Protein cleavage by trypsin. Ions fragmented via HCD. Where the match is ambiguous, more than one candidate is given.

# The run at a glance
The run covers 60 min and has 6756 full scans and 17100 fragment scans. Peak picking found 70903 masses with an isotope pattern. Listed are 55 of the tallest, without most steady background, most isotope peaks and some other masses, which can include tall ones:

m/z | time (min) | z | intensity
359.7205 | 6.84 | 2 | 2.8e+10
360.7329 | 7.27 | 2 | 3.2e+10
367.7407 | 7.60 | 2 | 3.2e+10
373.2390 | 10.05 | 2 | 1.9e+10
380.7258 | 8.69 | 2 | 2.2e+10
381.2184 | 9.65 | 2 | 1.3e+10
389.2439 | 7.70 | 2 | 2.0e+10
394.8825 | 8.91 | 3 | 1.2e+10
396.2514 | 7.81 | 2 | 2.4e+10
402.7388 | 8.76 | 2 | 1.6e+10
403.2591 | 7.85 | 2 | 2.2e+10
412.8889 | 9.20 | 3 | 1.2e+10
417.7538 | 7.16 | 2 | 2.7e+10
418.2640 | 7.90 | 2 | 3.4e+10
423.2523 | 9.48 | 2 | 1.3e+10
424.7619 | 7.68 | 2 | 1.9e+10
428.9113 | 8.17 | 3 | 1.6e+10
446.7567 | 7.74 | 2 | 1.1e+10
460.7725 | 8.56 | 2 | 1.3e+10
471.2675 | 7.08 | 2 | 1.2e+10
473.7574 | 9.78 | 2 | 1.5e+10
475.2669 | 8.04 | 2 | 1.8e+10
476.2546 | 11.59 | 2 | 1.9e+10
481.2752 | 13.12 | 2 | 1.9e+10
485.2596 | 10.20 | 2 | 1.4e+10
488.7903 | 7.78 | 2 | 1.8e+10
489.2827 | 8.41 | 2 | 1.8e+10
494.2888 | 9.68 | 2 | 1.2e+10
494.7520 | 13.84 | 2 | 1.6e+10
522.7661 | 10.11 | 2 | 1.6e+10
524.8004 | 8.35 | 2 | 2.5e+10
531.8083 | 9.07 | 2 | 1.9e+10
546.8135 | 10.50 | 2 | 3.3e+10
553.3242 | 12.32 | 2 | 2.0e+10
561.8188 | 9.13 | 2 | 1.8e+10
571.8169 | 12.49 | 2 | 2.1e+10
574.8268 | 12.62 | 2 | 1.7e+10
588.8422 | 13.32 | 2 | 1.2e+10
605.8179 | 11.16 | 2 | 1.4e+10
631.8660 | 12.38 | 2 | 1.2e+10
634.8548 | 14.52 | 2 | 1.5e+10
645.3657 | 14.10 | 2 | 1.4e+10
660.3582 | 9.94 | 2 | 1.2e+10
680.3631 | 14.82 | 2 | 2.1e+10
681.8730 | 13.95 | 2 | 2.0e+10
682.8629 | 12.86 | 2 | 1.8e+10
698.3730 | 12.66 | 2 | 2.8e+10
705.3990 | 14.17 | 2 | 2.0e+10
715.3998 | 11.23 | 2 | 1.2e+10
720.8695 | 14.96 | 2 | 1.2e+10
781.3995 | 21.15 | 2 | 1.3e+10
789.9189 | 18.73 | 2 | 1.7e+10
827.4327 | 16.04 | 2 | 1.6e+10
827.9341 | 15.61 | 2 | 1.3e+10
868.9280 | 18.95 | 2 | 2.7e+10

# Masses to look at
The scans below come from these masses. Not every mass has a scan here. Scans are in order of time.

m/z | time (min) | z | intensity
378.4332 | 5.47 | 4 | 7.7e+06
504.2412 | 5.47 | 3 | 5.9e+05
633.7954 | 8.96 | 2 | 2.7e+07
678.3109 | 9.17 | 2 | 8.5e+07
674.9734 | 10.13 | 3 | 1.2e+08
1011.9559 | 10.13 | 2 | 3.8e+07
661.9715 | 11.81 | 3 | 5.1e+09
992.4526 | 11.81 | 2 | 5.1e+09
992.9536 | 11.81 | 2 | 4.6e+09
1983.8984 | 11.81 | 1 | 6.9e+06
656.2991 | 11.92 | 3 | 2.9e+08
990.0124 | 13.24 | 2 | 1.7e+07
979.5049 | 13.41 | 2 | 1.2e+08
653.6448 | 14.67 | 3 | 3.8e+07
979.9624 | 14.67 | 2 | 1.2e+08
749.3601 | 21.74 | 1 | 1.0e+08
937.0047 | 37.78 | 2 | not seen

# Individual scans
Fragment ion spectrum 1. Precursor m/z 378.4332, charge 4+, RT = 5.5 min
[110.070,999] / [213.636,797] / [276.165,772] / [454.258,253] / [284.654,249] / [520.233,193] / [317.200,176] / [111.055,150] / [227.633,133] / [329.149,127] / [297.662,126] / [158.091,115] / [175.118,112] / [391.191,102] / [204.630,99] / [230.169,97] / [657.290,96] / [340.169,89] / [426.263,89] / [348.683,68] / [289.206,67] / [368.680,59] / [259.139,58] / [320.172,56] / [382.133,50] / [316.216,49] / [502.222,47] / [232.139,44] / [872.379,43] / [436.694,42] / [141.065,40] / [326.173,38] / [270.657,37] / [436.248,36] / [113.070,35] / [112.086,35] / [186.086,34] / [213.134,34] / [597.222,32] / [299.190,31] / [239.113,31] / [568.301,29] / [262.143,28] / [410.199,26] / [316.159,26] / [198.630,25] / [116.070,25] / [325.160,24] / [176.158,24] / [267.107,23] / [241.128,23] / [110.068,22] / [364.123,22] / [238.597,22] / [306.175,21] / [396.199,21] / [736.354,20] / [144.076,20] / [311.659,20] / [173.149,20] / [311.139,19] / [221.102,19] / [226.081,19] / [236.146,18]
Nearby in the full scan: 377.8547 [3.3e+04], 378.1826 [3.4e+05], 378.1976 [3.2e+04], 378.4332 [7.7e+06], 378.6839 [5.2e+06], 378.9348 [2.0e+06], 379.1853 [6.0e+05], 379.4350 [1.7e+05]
Interpreted peaks:
* 110.070 = immonium H
* 276.165 = y2
* 454.258 = b2
* 284.654 = b3++
* 520.233 = y4
* 317.200 = b1
* 227.633 = b2++
* 329.149 = y5++
* 158.091 = y1-NH3
* 175.118 = y1
* 391.191 = y3
* 230.169 = tag ion
* 657.290 = y5
* 340.169 = b5-NH3++
* 426.263 = a2
* 348.683 = b5++
* 289.206 = a1
* 368.680 = b6-NH3++
* 259.139 = y2-NH3
* 320.172 = b4++
* 382.133 = internal HED
* 502.222 = y4-H2O
* 872.379 = y8
* 436.694 = y8++
* 436.248 = b2-H2O
* 112.086 = immonium R-NH3
* 186.086 = internal NA
* 239.113 = internal TH
* 568.301 = b3
* 267.107 = internal HE
* 364.123 = internal HED-H2O
* 736.354 = b6-NH3
* 311.659 = b4-NH3++
* 221.102 = internal TH-H2O
Proposed peptides:
* [TMT6plex]-SHNAGGTHEDTR: 99%

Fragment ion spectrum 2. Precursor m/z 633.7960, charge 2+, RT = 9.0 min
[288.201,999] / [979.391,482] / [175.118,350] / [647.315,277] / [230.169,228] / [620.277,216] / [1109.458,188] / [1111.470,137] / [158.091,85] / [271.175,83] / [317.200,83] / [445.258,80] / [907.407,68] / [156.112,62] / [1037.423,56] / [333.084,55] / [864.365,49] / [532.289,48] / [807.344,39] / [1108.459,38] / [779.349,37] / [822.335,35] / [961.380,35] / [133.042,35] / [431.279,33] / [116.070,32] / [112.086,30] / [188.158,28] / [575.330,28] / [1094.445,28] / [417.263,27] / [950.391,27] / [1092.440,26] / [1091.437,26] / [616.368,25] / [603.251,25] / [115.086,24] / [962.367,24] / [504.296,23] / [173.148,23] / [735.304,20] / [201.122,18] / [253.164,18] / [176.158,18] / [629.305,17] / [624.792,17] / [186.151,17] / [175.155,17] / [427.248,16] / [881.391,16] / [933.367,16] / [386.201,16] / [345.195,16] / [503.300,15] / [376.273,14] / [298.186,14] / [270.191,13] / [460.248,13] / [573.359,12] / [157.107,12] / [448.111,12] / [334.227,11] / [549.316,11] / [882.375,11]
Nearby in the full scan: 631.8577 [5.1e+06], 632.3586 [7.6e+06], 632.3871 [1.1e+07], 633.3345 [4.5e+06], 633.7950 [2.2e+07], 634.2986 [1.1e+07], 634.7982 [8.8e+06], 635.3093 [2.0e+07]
Interpreted peaks:
* 288.201 = y2
* 979.391 = b7
* 175.118 = y1
* 647.315 = b4
* 230.169 = tag ion
* 620.277 = y5
* 158.091 = y1-NH3
* 271.175 = y2-NH3
* 317.200 = b1
* 445.258 = b2
* 333.084 = internal DC[Carbamidomethyl]G
* 864.365 = b6
* 532.289 = b3
* 807.344 = b5
* 779.349 = a5
* 822.335 = y7
* 961.380 = b7-H2O
* 133.042 = immonium C(cam)
* 112.086 = immonium R-NH3
* 417.263 = a2
* 950.391 = y8
* 603.251 = y5-NH3
* 962.367 = b7-NH3
* 504.296 = a3
* 735.304 = y6
* 629.305 = b4-H2O
* 624.792 = parent-H2O++
* 427.248 = b2-H2O
* 933.367 = y8-NH3
* 386.201 = y3-NH3
* 270.191 = y2-H2O
* 460.248 = y4
* 157.107 = y1-H2O
* 448.111 = internal DC[Carbamidomethyl]GD
Proposed peptides:
* [TMT6plex]-SQSDC[Carbamidomethyl]GDLR: 99%

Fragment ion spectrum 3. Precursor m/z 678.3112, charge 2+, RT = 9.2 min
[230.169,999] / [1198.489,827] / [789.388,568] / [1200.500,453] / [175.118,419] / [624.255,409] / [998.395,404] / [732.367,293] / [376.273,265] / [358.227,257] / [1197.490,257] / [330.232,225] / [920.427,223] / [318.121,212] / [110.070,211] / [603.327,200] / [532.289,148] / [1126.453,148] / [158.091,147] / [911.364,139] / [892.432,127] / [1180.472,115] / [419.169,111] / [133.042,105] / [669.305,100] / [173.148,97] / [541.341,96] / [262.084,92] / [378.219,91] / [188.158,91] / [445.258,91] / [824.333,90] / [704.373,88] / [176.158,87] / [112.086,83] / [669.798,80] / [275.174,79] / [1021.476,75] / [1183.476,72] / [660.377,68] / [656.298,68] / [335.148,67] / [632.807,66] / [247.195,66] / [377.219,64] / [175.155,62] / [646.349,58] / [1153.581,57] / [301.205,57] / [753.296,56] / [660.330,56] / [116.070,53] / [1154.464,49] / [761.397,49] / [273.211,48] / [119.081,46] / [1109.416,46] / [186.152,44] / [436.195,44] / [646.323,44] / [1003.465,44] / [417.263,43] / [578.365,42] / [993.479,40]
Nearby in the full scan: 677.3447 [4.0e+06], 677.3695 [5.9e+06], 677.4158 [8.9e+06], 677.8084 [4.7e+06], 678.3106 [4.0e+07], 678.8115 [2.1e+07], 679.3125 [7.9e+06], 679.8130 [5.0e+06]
Interpreted peaks:
* 230.169 = tag ion
* 789.388 = b6
* 175.118 = y1
* 624.255 = y5
* 998.395 = y9
* 732.367 = b5
* 358.227 = b1
* 330.232 = a1
* 920.427 = b7
* 318.121 = y2-NH3
* 603.327 = b4
* 532.289 = b3
* 158.091 = y1-NH3
* 911.364 = y8
* 892.432 = a7
* 419.169 = y3-NH3
* 133.042 = immonium C(cam)
* 669.305 = parent-H2O++
* 262.084 = internal TC[Carbamidomethyl]
* 445.258 = b2
* 824.333 = y7
* 704.373 = a5
* 112.086 = immonium R-NH3
* 669.798 = parent-NH3++
* 1021.476 = b8
* 335.148 = y2
* 753.296 = y6
* 761.397 = a6
* 436.195 = y3
* 1003.465 = b8-H2O
* 417.263 = a2
* 993.479 = a8
Proposed peptides:
* [TMT6plex]-QSSAEGMTC[Carbamidomethyl]R: 99%

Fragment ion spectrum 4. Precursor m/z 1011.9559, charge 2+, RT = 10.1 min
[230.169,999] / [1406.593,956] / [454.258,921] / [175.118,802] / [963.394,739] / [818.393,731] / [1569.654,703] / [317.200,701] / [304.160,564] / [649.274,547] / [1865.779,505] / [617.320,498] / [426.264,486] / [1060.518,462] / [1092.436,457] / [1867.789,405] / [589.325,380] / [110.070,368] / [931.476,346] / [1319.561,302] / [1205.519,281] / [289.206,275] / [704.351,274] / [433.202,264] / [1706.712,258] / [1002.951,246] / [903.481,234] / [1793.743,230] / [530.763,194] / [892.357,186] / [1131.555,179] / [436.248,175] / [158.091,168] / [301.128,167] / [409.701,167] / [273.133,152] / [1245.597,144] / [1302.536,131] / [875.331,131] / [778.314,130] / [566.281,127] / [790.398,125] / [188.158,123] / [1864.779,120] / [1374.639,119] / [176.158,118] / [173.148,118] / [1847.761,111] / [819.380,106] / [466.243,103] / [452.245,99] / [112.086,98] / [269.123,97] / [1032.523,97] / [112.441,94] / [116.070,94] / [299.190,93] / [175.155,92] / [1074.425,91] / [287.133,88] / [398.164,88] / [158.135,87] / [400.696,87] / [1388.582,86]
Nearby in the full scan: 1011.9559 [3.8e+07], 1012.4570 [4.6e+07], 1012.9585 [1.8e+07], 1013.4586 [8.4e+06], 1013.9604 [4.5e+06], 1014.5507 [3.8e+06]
Interpreted peaks:
* 230.169 = tag ion
* 1406.593 = y12
* 454.258 = b2
* 175.118 = y1
* 963.394 = y8
* 818.393 = b5
* 1569.654 = y13
* 317.200 = b1
* 304.160 = y2
* 649.274 = y5
* 617.320 = b3
* 426.264 = a2
* 1060.518 = b7
* 1092.436 = y9
* 589.325 = a3
* 110.070 = immonium H
* 931.476 = b6
* 1319.561 = y11
* 1205.519 = y10
* 289.206 = a1
* 704.351 = b4
* 433.202 = y3
* 1706.712 = y14
* 1002.951 = parent-H2O++
* 903.481 = a6
* 530.763 = b7++
* 892.357 = y7
* 1131.555 = b8
* 436.248 = b2-H2O
* 158.091 = y1-NH3
* 301.128 = internal HY
* 273.133 = internal HY-CO
* 1245.597 = b9
* 1302.536 = y11-NH3
* 875.331 = y7-NH3
* 778.314 = y6
* 566.281 = b8++
* 790.398 = a5
* 1374.639 = b10
* 112.086 = immonium R-NH3
* 1032.523 = a7
* 1074.425 = y9-H2O
* 287.133 = y2-NH3
* 1388.582 = y12-H2O
Proposed peptides:
* [TMT6plex]-SHYSNIEANESEEER: 99%

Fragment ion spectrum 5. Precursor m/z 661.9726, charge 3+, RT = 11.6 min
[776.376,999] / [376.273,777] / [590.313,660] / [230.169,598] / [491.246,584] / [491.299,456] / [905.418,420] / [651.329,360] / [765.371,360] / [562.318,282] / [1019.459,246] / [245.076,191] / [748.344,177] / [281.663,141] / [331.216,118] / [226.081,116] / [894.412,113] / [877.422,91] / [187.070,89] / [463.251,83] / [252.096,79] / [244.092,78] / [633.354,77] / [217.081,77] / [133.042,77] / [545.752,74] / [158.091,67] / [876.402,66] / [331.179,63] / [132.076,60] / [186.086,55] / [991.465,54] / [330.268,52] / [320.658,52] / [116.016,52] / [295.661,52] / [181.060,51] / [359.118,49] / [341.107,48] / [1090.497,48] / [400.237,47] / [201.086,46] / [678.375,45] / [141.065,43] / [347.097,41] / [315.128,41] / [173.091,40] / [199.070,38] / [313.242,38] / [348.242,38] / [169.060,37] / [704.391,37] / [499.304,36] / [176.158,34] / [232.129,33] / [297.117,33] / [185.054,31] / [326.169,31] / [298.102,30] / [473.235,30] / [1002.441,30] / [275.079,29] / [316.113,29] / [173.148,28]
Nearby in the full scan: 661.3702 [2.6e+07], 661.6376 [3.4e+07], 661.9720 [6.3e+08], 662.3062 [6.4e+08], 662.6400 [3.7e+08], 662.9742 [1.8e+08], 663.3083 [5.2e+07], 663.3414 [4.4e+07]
Interpreted peaks:
* 776.376 = b5
* 376.273 = y1
* 590.313 = b3
* 230.169 = tag ion
* 491.246 = b2
* 491.299 = y2
* 905.418 = b6
* 651.329 = y3
* 765.371 = y4
* 562.318 = a3
* 1019.459 = b7
* 245.076 = internal DE
* 748.344 = y4-NH3
* 331.216 = b1
* 226.081 = internal EN-H2O
* 894.412 = y5
* 877.422 = a6
* 187.070 = internal AD
* 463.251 = a2
* 244.092 = internal EN
* 217.081 = internal DE-CO
* 133.042 = immonium C(cam)
* 158.091 = internal NA-CO
* 876.402 = y5-H2O
* 186.086 = internal NA
* 991.465 = a7
* 359.118 = internal DEN
* 341.107 = internal DEN-H2O
* 1090.497 = b8
* 201.086 = internal AE
* 315.128 = internal ENA
* 173.091 = internal AE-CO
* 297.117 = internal ENA-H2O
* 326.169 = y3++
* 298.102 = internal ADE-H2O
* 473.235 = b2-H2O
* 1002.441 = b7-NH3
* 275.079 = internal NC[Carbamidomethyl]
* 316.113 = internal ADE
Proposed peptides:
* [TMT6plex]-TC[Carbamidomethyl]VADENAENC[Carbamidomethyl]DK[TMT6plex]: 99%

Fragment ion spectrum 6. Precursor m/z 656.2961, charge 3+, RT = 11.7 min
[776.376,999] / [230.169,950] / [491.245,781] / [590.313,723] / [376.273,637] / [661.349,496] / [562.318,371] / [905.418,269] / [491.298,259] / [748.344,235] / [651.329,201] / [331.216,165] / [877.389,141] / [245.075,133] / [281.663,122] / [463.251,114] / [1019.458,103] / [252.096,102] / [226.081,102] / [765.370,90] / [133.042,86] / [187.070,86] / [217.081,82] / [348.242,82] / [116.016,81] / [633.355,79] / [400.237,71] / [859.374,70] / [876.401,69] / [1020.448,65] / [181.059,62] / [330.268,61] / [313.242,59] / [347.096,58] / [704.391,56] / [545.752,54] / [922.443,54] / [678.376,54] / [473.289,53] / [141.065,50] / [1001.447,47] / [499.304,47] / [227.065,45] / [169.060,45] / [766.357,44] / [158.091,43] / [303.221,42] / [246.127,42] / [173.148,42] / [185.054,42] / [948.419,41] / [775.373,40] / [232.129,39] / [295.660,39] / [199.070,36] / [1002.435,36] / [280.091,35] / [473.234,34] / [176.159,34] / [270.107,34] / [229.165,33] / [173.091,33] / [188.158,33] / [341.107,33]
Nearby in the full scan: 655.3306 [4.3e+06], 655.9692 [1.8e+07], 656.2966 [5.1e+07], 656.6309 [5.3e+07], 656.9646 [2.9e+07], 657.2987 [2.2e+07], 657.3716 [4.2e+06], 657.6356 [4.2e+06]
Compared with scan 5, this peptide measures about 17.03 Da lighter. Shared peaks include that scan's b2, b3, b5, b6, b7, y1, y2 and y3. Moved by the same mass: that scan's y4 to 748.344, y5 to 877.389.
Interpreted peaks:
* 776.376 = b5
* 230.169 = tag ion
* 491.245 = b2
* 590.313 = b3
* 376.273 = y1
* 661.349 = b4
* 562.318 = a3
* 905.418 = b6
* 491.298 = y2
* 748.344 = y4
* 651.329 = y3
* 331.216 = b1
* 877.389 = y5
* 245.075 = internal DE
* 463.251 = a2
* 1019.458 = b7
* 133.042 = immonium C(cam)
* 187.070 = internal AD
* 217.081 = internal DE-CO
* 633.355 = a4
* 859.374 = y5-H2O
* 473.289 = y2-H2O
* 1001.447 = b7-H2O
* 227.065 = internal EN[Ammonia-loss]
* 303.221 = a1
* 948.419 = y6
* 199.070 = internal EN[Ammonia-loss]-CO
* 1002.435 = b7-NH3
* 473.234 = b2-H2O
Proposed peptides:
* [TMT6plex]-TC[Carbamidomethyl]VADENAEN[Ammonia-loss]C[Carbamidomethyl]DK[TMT6plex]: 70%
* none of these: 30%

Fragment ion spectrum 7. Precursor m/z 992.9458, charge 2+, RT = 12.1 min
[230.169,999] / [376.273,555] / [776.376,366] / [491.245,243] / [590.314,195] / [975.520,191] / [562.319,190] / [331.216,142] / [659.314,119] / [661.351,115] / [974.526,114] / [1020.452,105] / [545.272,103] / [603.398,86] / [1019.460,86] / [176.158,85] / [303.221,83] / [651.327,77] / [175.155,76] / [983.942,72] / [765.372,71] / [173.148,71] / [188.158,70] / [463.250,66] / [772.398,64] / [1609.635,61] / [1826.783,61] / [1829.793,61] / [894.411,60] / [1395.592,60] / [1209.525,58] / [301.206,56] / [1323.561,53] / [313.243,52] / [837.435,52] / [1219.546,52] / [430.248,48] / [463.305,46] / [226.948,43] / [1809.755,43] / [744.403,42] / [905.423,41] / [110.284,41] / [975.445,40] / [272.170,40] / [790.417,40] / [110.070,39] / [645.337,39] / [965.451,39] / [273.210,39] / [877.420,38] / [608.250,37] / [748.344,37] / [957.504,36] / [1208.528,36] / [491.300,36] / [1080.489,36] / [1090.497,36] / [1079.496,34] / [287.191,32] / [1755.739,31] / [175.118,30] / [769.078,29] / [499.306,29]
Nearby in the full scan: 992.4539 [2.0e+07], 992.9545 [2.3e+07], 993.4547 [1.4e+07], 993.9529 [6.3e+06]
Interpreted peaks:
* 230.169 = tag ion
* 376.273 = y1
* 776.376 = b5
* 491.245 = b2
* 590.314 = b3
* 562.319 = a3
* 331.216 = b1
* 661.351 = b4
* 1019.460 = b7
* 303.221 = a1
* 651.327 = y3
* 983.942 = parent-NH3++
* 765.372 = y4
* 463.250 = a2
* 894.411 = y5
* 1209.525 = y8 isotope
* 1323.561 = y9
* 1219.546 = b9
* 905.423 = b6
* 965.451 = y6
* 877.420 = a6
* 748.344 = y4-NH3
* 1208.528 = y8
* 491.300 = y2
* 1090.497 = b8
* 1079.496 = y7
Proposed peptides:
* [TMT6plex]-TC[Carbamidomethyl]VADENAENC[Carbamidomethyl]DK[TMT6plex] with an M+1 precursor: 65%
* [TMT6plex]-TC[Carbamidomethyl]VADEN[Deamidated]AENC[Carbamidomethyl]DK[TMT6plex]: 25%
A deamidated peptide is hard to tell from a heavier isotope of the unmodified one.

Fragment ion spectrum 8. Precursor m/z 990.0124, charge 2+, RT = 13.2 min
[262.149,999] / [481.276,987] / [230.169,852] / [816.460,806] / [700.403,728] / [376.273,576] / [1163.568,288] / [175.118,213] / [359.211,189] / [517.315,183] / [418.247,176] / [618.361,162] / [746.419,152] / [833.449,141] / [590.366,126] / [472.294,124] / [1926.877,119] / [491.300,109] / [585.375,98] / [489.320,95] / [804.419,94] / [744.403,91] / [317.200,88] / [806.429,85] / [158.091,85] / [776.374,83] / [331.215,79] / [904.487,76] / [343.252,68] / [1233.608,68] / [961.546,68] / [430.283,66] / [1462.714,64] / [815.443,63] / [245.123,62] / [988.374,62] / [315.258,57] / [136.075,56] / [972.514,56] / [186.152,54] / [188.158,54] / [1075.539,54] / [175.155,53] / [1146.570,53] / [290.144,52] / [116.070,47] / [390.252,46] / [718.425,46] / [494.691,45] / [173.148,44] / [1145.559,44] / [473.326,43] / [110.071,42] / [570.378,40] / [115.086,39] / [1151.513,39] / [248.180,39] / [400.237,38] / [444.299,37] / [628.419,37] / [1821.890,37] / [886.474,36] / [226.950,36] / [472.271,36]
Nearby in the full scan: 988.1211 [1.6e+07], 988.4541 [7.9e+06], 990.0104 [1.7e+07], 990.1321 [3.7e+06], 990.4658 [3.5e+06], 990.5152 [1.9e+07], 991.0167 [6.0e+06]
Interpreted peaks:
* 230.169 = tag ion
* 816.460 = y5
* 376.273 = y1
* 1163.568 = b10
* 517.315 = b3
* 418.247 = b2
* 618.361 = b4
* 746.419 = b5
* 833.449 = b6
* 590.366 = y3
* 491.300 = y2
* 489.320 = a3
* 317.200 = b1
* 904.487 = b7
* 1233.608 = y10
* 1462.714 = y12
* 815.443 = b6-H2O
* 1075.539 = y8
* 1146.570 = y9
* 390.252 = a2
* 718.425 = a5
* 1145.559 = b10-H2O
* 400.237 = b2-H2O
* 886.474 = b7-H2O
Proposed peptides:
* [TMT6plex]-STVTQSASGDPEVDK[TMT6plex]: 99%

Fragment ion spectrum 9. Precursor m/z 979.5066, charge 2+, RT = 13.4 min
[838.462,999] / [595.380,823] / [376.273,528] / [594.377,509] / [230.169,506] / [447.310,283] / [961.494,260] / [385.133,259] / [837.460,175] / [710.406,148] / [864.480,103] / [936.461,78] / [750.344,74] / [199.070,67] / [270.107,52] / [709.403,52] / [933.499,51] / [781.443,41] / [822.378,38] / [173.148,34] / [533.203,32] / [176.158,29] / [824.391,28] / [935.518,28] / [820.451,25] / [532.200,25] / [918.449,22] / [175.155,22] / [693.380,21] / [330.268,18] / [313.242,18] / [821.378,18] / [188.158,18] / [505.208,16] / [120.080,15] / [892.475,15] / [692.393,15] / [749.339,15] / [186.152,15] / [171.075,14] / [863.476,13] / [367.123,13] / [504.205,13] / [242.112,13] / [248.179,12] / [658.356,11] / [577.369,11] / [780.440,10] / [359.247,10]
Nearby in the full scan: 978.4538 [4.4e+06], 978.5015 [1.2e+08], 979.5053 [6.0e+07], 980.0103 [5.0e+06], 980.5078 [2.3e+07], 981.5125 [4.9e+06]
Interpreted peaks:
* 376.273 = y1
* 230.169 = tag ion
* 359.247 = y1-NH3
Proposed peptides:
* [TMT6plex]-LEEEGGPGEQAQQK[TMT6plex]: 60%
* none of these: 40%

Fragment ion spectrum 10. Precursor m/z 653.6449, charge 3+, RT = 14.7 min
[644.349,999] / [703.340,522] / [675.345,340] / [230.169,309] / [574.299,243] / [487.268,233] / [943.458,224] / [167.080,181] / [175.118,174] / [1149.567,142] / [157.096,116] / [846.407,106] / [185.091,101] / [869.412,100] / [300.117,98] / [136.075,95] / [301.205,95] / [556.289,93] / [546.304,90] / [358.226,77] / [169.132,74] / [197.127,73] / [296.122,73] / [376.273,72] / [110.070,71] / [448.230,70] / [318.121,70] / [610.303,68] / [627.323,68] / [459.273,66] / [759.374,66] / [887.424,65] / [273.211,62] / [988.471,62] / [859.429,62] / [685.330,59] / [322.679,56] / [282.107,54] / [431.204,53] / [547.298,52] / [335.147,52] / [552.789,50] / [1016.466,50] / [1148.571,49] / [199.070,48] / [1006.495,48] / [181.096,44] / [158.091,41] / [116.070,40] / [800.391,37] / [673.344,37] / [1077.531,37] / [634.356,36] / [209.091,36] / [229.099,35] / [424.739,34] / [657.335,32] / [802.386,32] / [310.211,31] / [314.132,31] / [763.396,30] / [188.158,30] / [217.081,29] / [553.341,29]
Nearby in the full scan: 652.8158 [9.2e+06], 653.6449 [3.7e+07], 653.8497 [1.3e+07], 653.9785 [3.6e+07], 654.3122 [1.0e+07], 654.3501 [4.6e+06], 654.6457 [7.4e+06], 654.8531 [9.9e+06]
Interpreted peaks:
* 644.349 = y5
* 703.340 = b5
* 675.345 = a5
* 230.169 = tag ion
* 574.299 = b4
* 487.268 = b3
* 943.458 = y8
* 167.080 = internal PS-H2O
* 175.118 = y1
* 157.096 = internal PS-CO
* 846.407 = y7
* 185.091 = internal PS
* 869.412 = b7-H2O
* 300.117 = internal PSD
* 301.205 = b1
* 556.289 = b4-H2O
* 546.304 = a4
* 358.226 = b2
* 169.132 = internal PV-CO
* 197.127 = internal PV
* 296.122 = internal SEP-H2O
* 448.230 = y3
* 318.121 = y2-NH3
* 627.323 = y5-NH3
* 459.273 = a3
* 759.374 = y6
* 887.424 = b7
* 273.211 = a1
* 988.471 = a8
* 859.429 = a7
* 685.330 = b5-H2O
* 322.679 = y5++
* 282.107 = internal PSD-H2O
* 431.204 = y3-NH3
* 547.298 = y4
* 335.147 = y2
* 1016.466 = b8
* 199.070 = internal ES-H2O
* 158.091 = y1-NH3
* 800.391 = b6
* 310.211 = internal PVL
* 314.132 = internal SEP
* 217.081 = internal ES
Proposed peptides:
* [TMT6plex]-AGESEPSEPSDPVLC[Carbamidomethyl]R: 99%
Probably mixed in: [TMT6plex]-AGWEEEK[TMT6plex] (2+), giving y1 376.273, y3 634.356, b4 673.344, y4 763.396, b5 802.386, y6 1006.495

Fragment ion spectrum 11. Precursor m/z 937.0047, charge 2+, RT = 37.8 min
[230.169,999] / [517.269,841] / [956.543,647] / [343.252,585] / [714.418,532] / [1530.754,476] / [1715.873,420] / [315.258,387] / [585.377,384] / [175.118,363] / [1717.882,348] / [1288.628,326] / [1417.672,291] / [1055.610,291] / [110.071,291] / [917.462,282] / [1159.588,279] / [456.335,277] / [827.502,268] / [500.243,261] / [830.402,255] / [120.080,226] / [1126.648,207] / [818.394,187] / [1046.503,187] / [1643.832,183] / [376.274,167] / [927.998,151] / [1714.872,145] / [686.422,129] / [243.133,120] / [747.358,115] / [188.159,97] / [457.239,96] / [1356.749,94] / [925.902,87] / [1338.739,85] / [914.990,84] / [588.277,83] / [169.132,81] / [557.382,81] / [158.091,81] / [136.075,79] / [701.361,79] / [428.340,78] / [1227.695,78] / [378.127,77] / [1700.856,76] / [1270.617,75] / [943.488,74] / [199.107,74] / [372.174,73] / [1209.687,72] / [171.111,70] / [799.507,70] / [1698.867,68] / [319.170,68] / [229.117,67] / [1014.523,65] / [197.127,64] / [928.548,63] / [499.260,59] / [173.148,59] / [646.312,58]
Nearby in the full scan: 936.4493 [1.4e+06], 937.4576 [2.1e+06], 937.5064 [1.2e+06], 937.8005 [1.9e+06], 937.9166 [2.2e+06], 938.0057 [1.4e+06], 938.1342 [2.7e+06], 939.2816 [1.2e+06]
Interpreted peaks:
* 230.169 = tag ion
* 517.269 = y5
* 956.543 = b6
* 343.252 = b1
* 714.418 = b4
* 1530.754 = y14
* 315.258 = a1
* 585.377 = b3
* 175.118 = y1
* 1288.628 = y12
* 1417.672 = y13
* 1055.610 = b7
* 917.462 = y9
* 1159.588 = y11
* 456.335 = b2
* 827.502 = b5
* 500.243 = y5-NH3
* 1126.648 = b8
* 818.394 = y8
* 1046.503 = y10
* 927.998 = parent-H2O++
* 686.422 = a4
* 243.133 = internal LE
* 747.358 = y7
* 557.382 = a3
* 158.091 = y1-NH3
* 428.340 = a2
* 1227.695 = b9
* 1270.617 = y12-H2O
* 199.107 = internal PT
* 372.174 = internal LEE
* 1209.687 = b9-H2O
* 171.111 = internal VA
* 799.507 = a5
* 319.170 = y3
* 229.117 = internal EV
* 928.548 = a6
* 499.260 = y5-H2O
* 646.312 = y6
Proposed peptides:
* [TMT6plex]-LLEELEVATEPTGSR: 99%

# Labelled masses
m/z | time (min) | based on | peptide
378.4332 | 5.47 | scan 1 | [TMT6plex]-SHNAGGTHEDTR
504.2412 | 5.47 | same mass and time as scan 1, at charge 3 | [TMT6plex]-SHNAGGTHEDTR
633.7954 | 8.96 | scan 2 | [TMT6plex]-SQSDC[Carbamidomethyl]GDLR
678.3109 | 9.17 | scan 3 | [TMT6plex]-QSSAEGMTC[Carbamidomethyl]R
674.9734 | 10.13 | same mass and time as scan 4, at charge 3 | [TMT6plex]-SHYSNIEANESEEER
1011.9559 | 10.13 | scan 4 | [TMT6plex]-SHYSNIEANESEEER
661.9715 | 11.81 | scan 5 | [TMT6plex]-TC[Carbamidomethyl]VADENAENC[Carbamidomethyl]DK[TMT6plex]
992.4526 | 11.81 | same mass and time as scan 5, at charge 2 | [TMT6plex]-TC[Carbamidomethyl]VADENAENC[Carbamidomethyl]DK[TMT6plex]
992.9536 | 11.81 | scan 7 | [TMT6plex]-TC[Carbamidomethyl]VADENAENC[Carbamidomethyl]DK[TMT6plex] with an M+1 precursor (uncertain)
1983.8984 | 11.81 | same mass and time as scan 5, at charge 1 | [TMT6plex]-TC[Carbamidomethyl]VADENAENC[Carbamidomethyl]DK[TMT6plex]
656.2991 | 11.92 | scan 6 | [TMT6plex]-TC[Carbamidomethyl]VADENAEN[Ammonia-loss]C[Carbamidomethyl]DK[TMT6plex] (uncertain)
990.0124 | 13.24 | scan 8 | [TMT6plex]-STVTQSASGDPEVDK[TMT6plex]
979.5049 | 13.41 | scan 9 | [TMT6plex]-LEEEGGPGEQAQQK[TMT6plex] (uncertain)
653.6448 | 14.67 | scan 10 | [TMT6plex]-AGESEPSEPSDPVLC[Carbamidomethyl]R
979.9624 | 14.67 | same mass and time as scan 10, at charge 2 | [TMT6plex]-AGESEPSEPSDPVLC[Carbamidomethyl]R
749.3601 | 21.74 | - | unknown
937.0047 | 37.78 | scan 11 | [TMT6plex]-LLEELEVATEPTGSR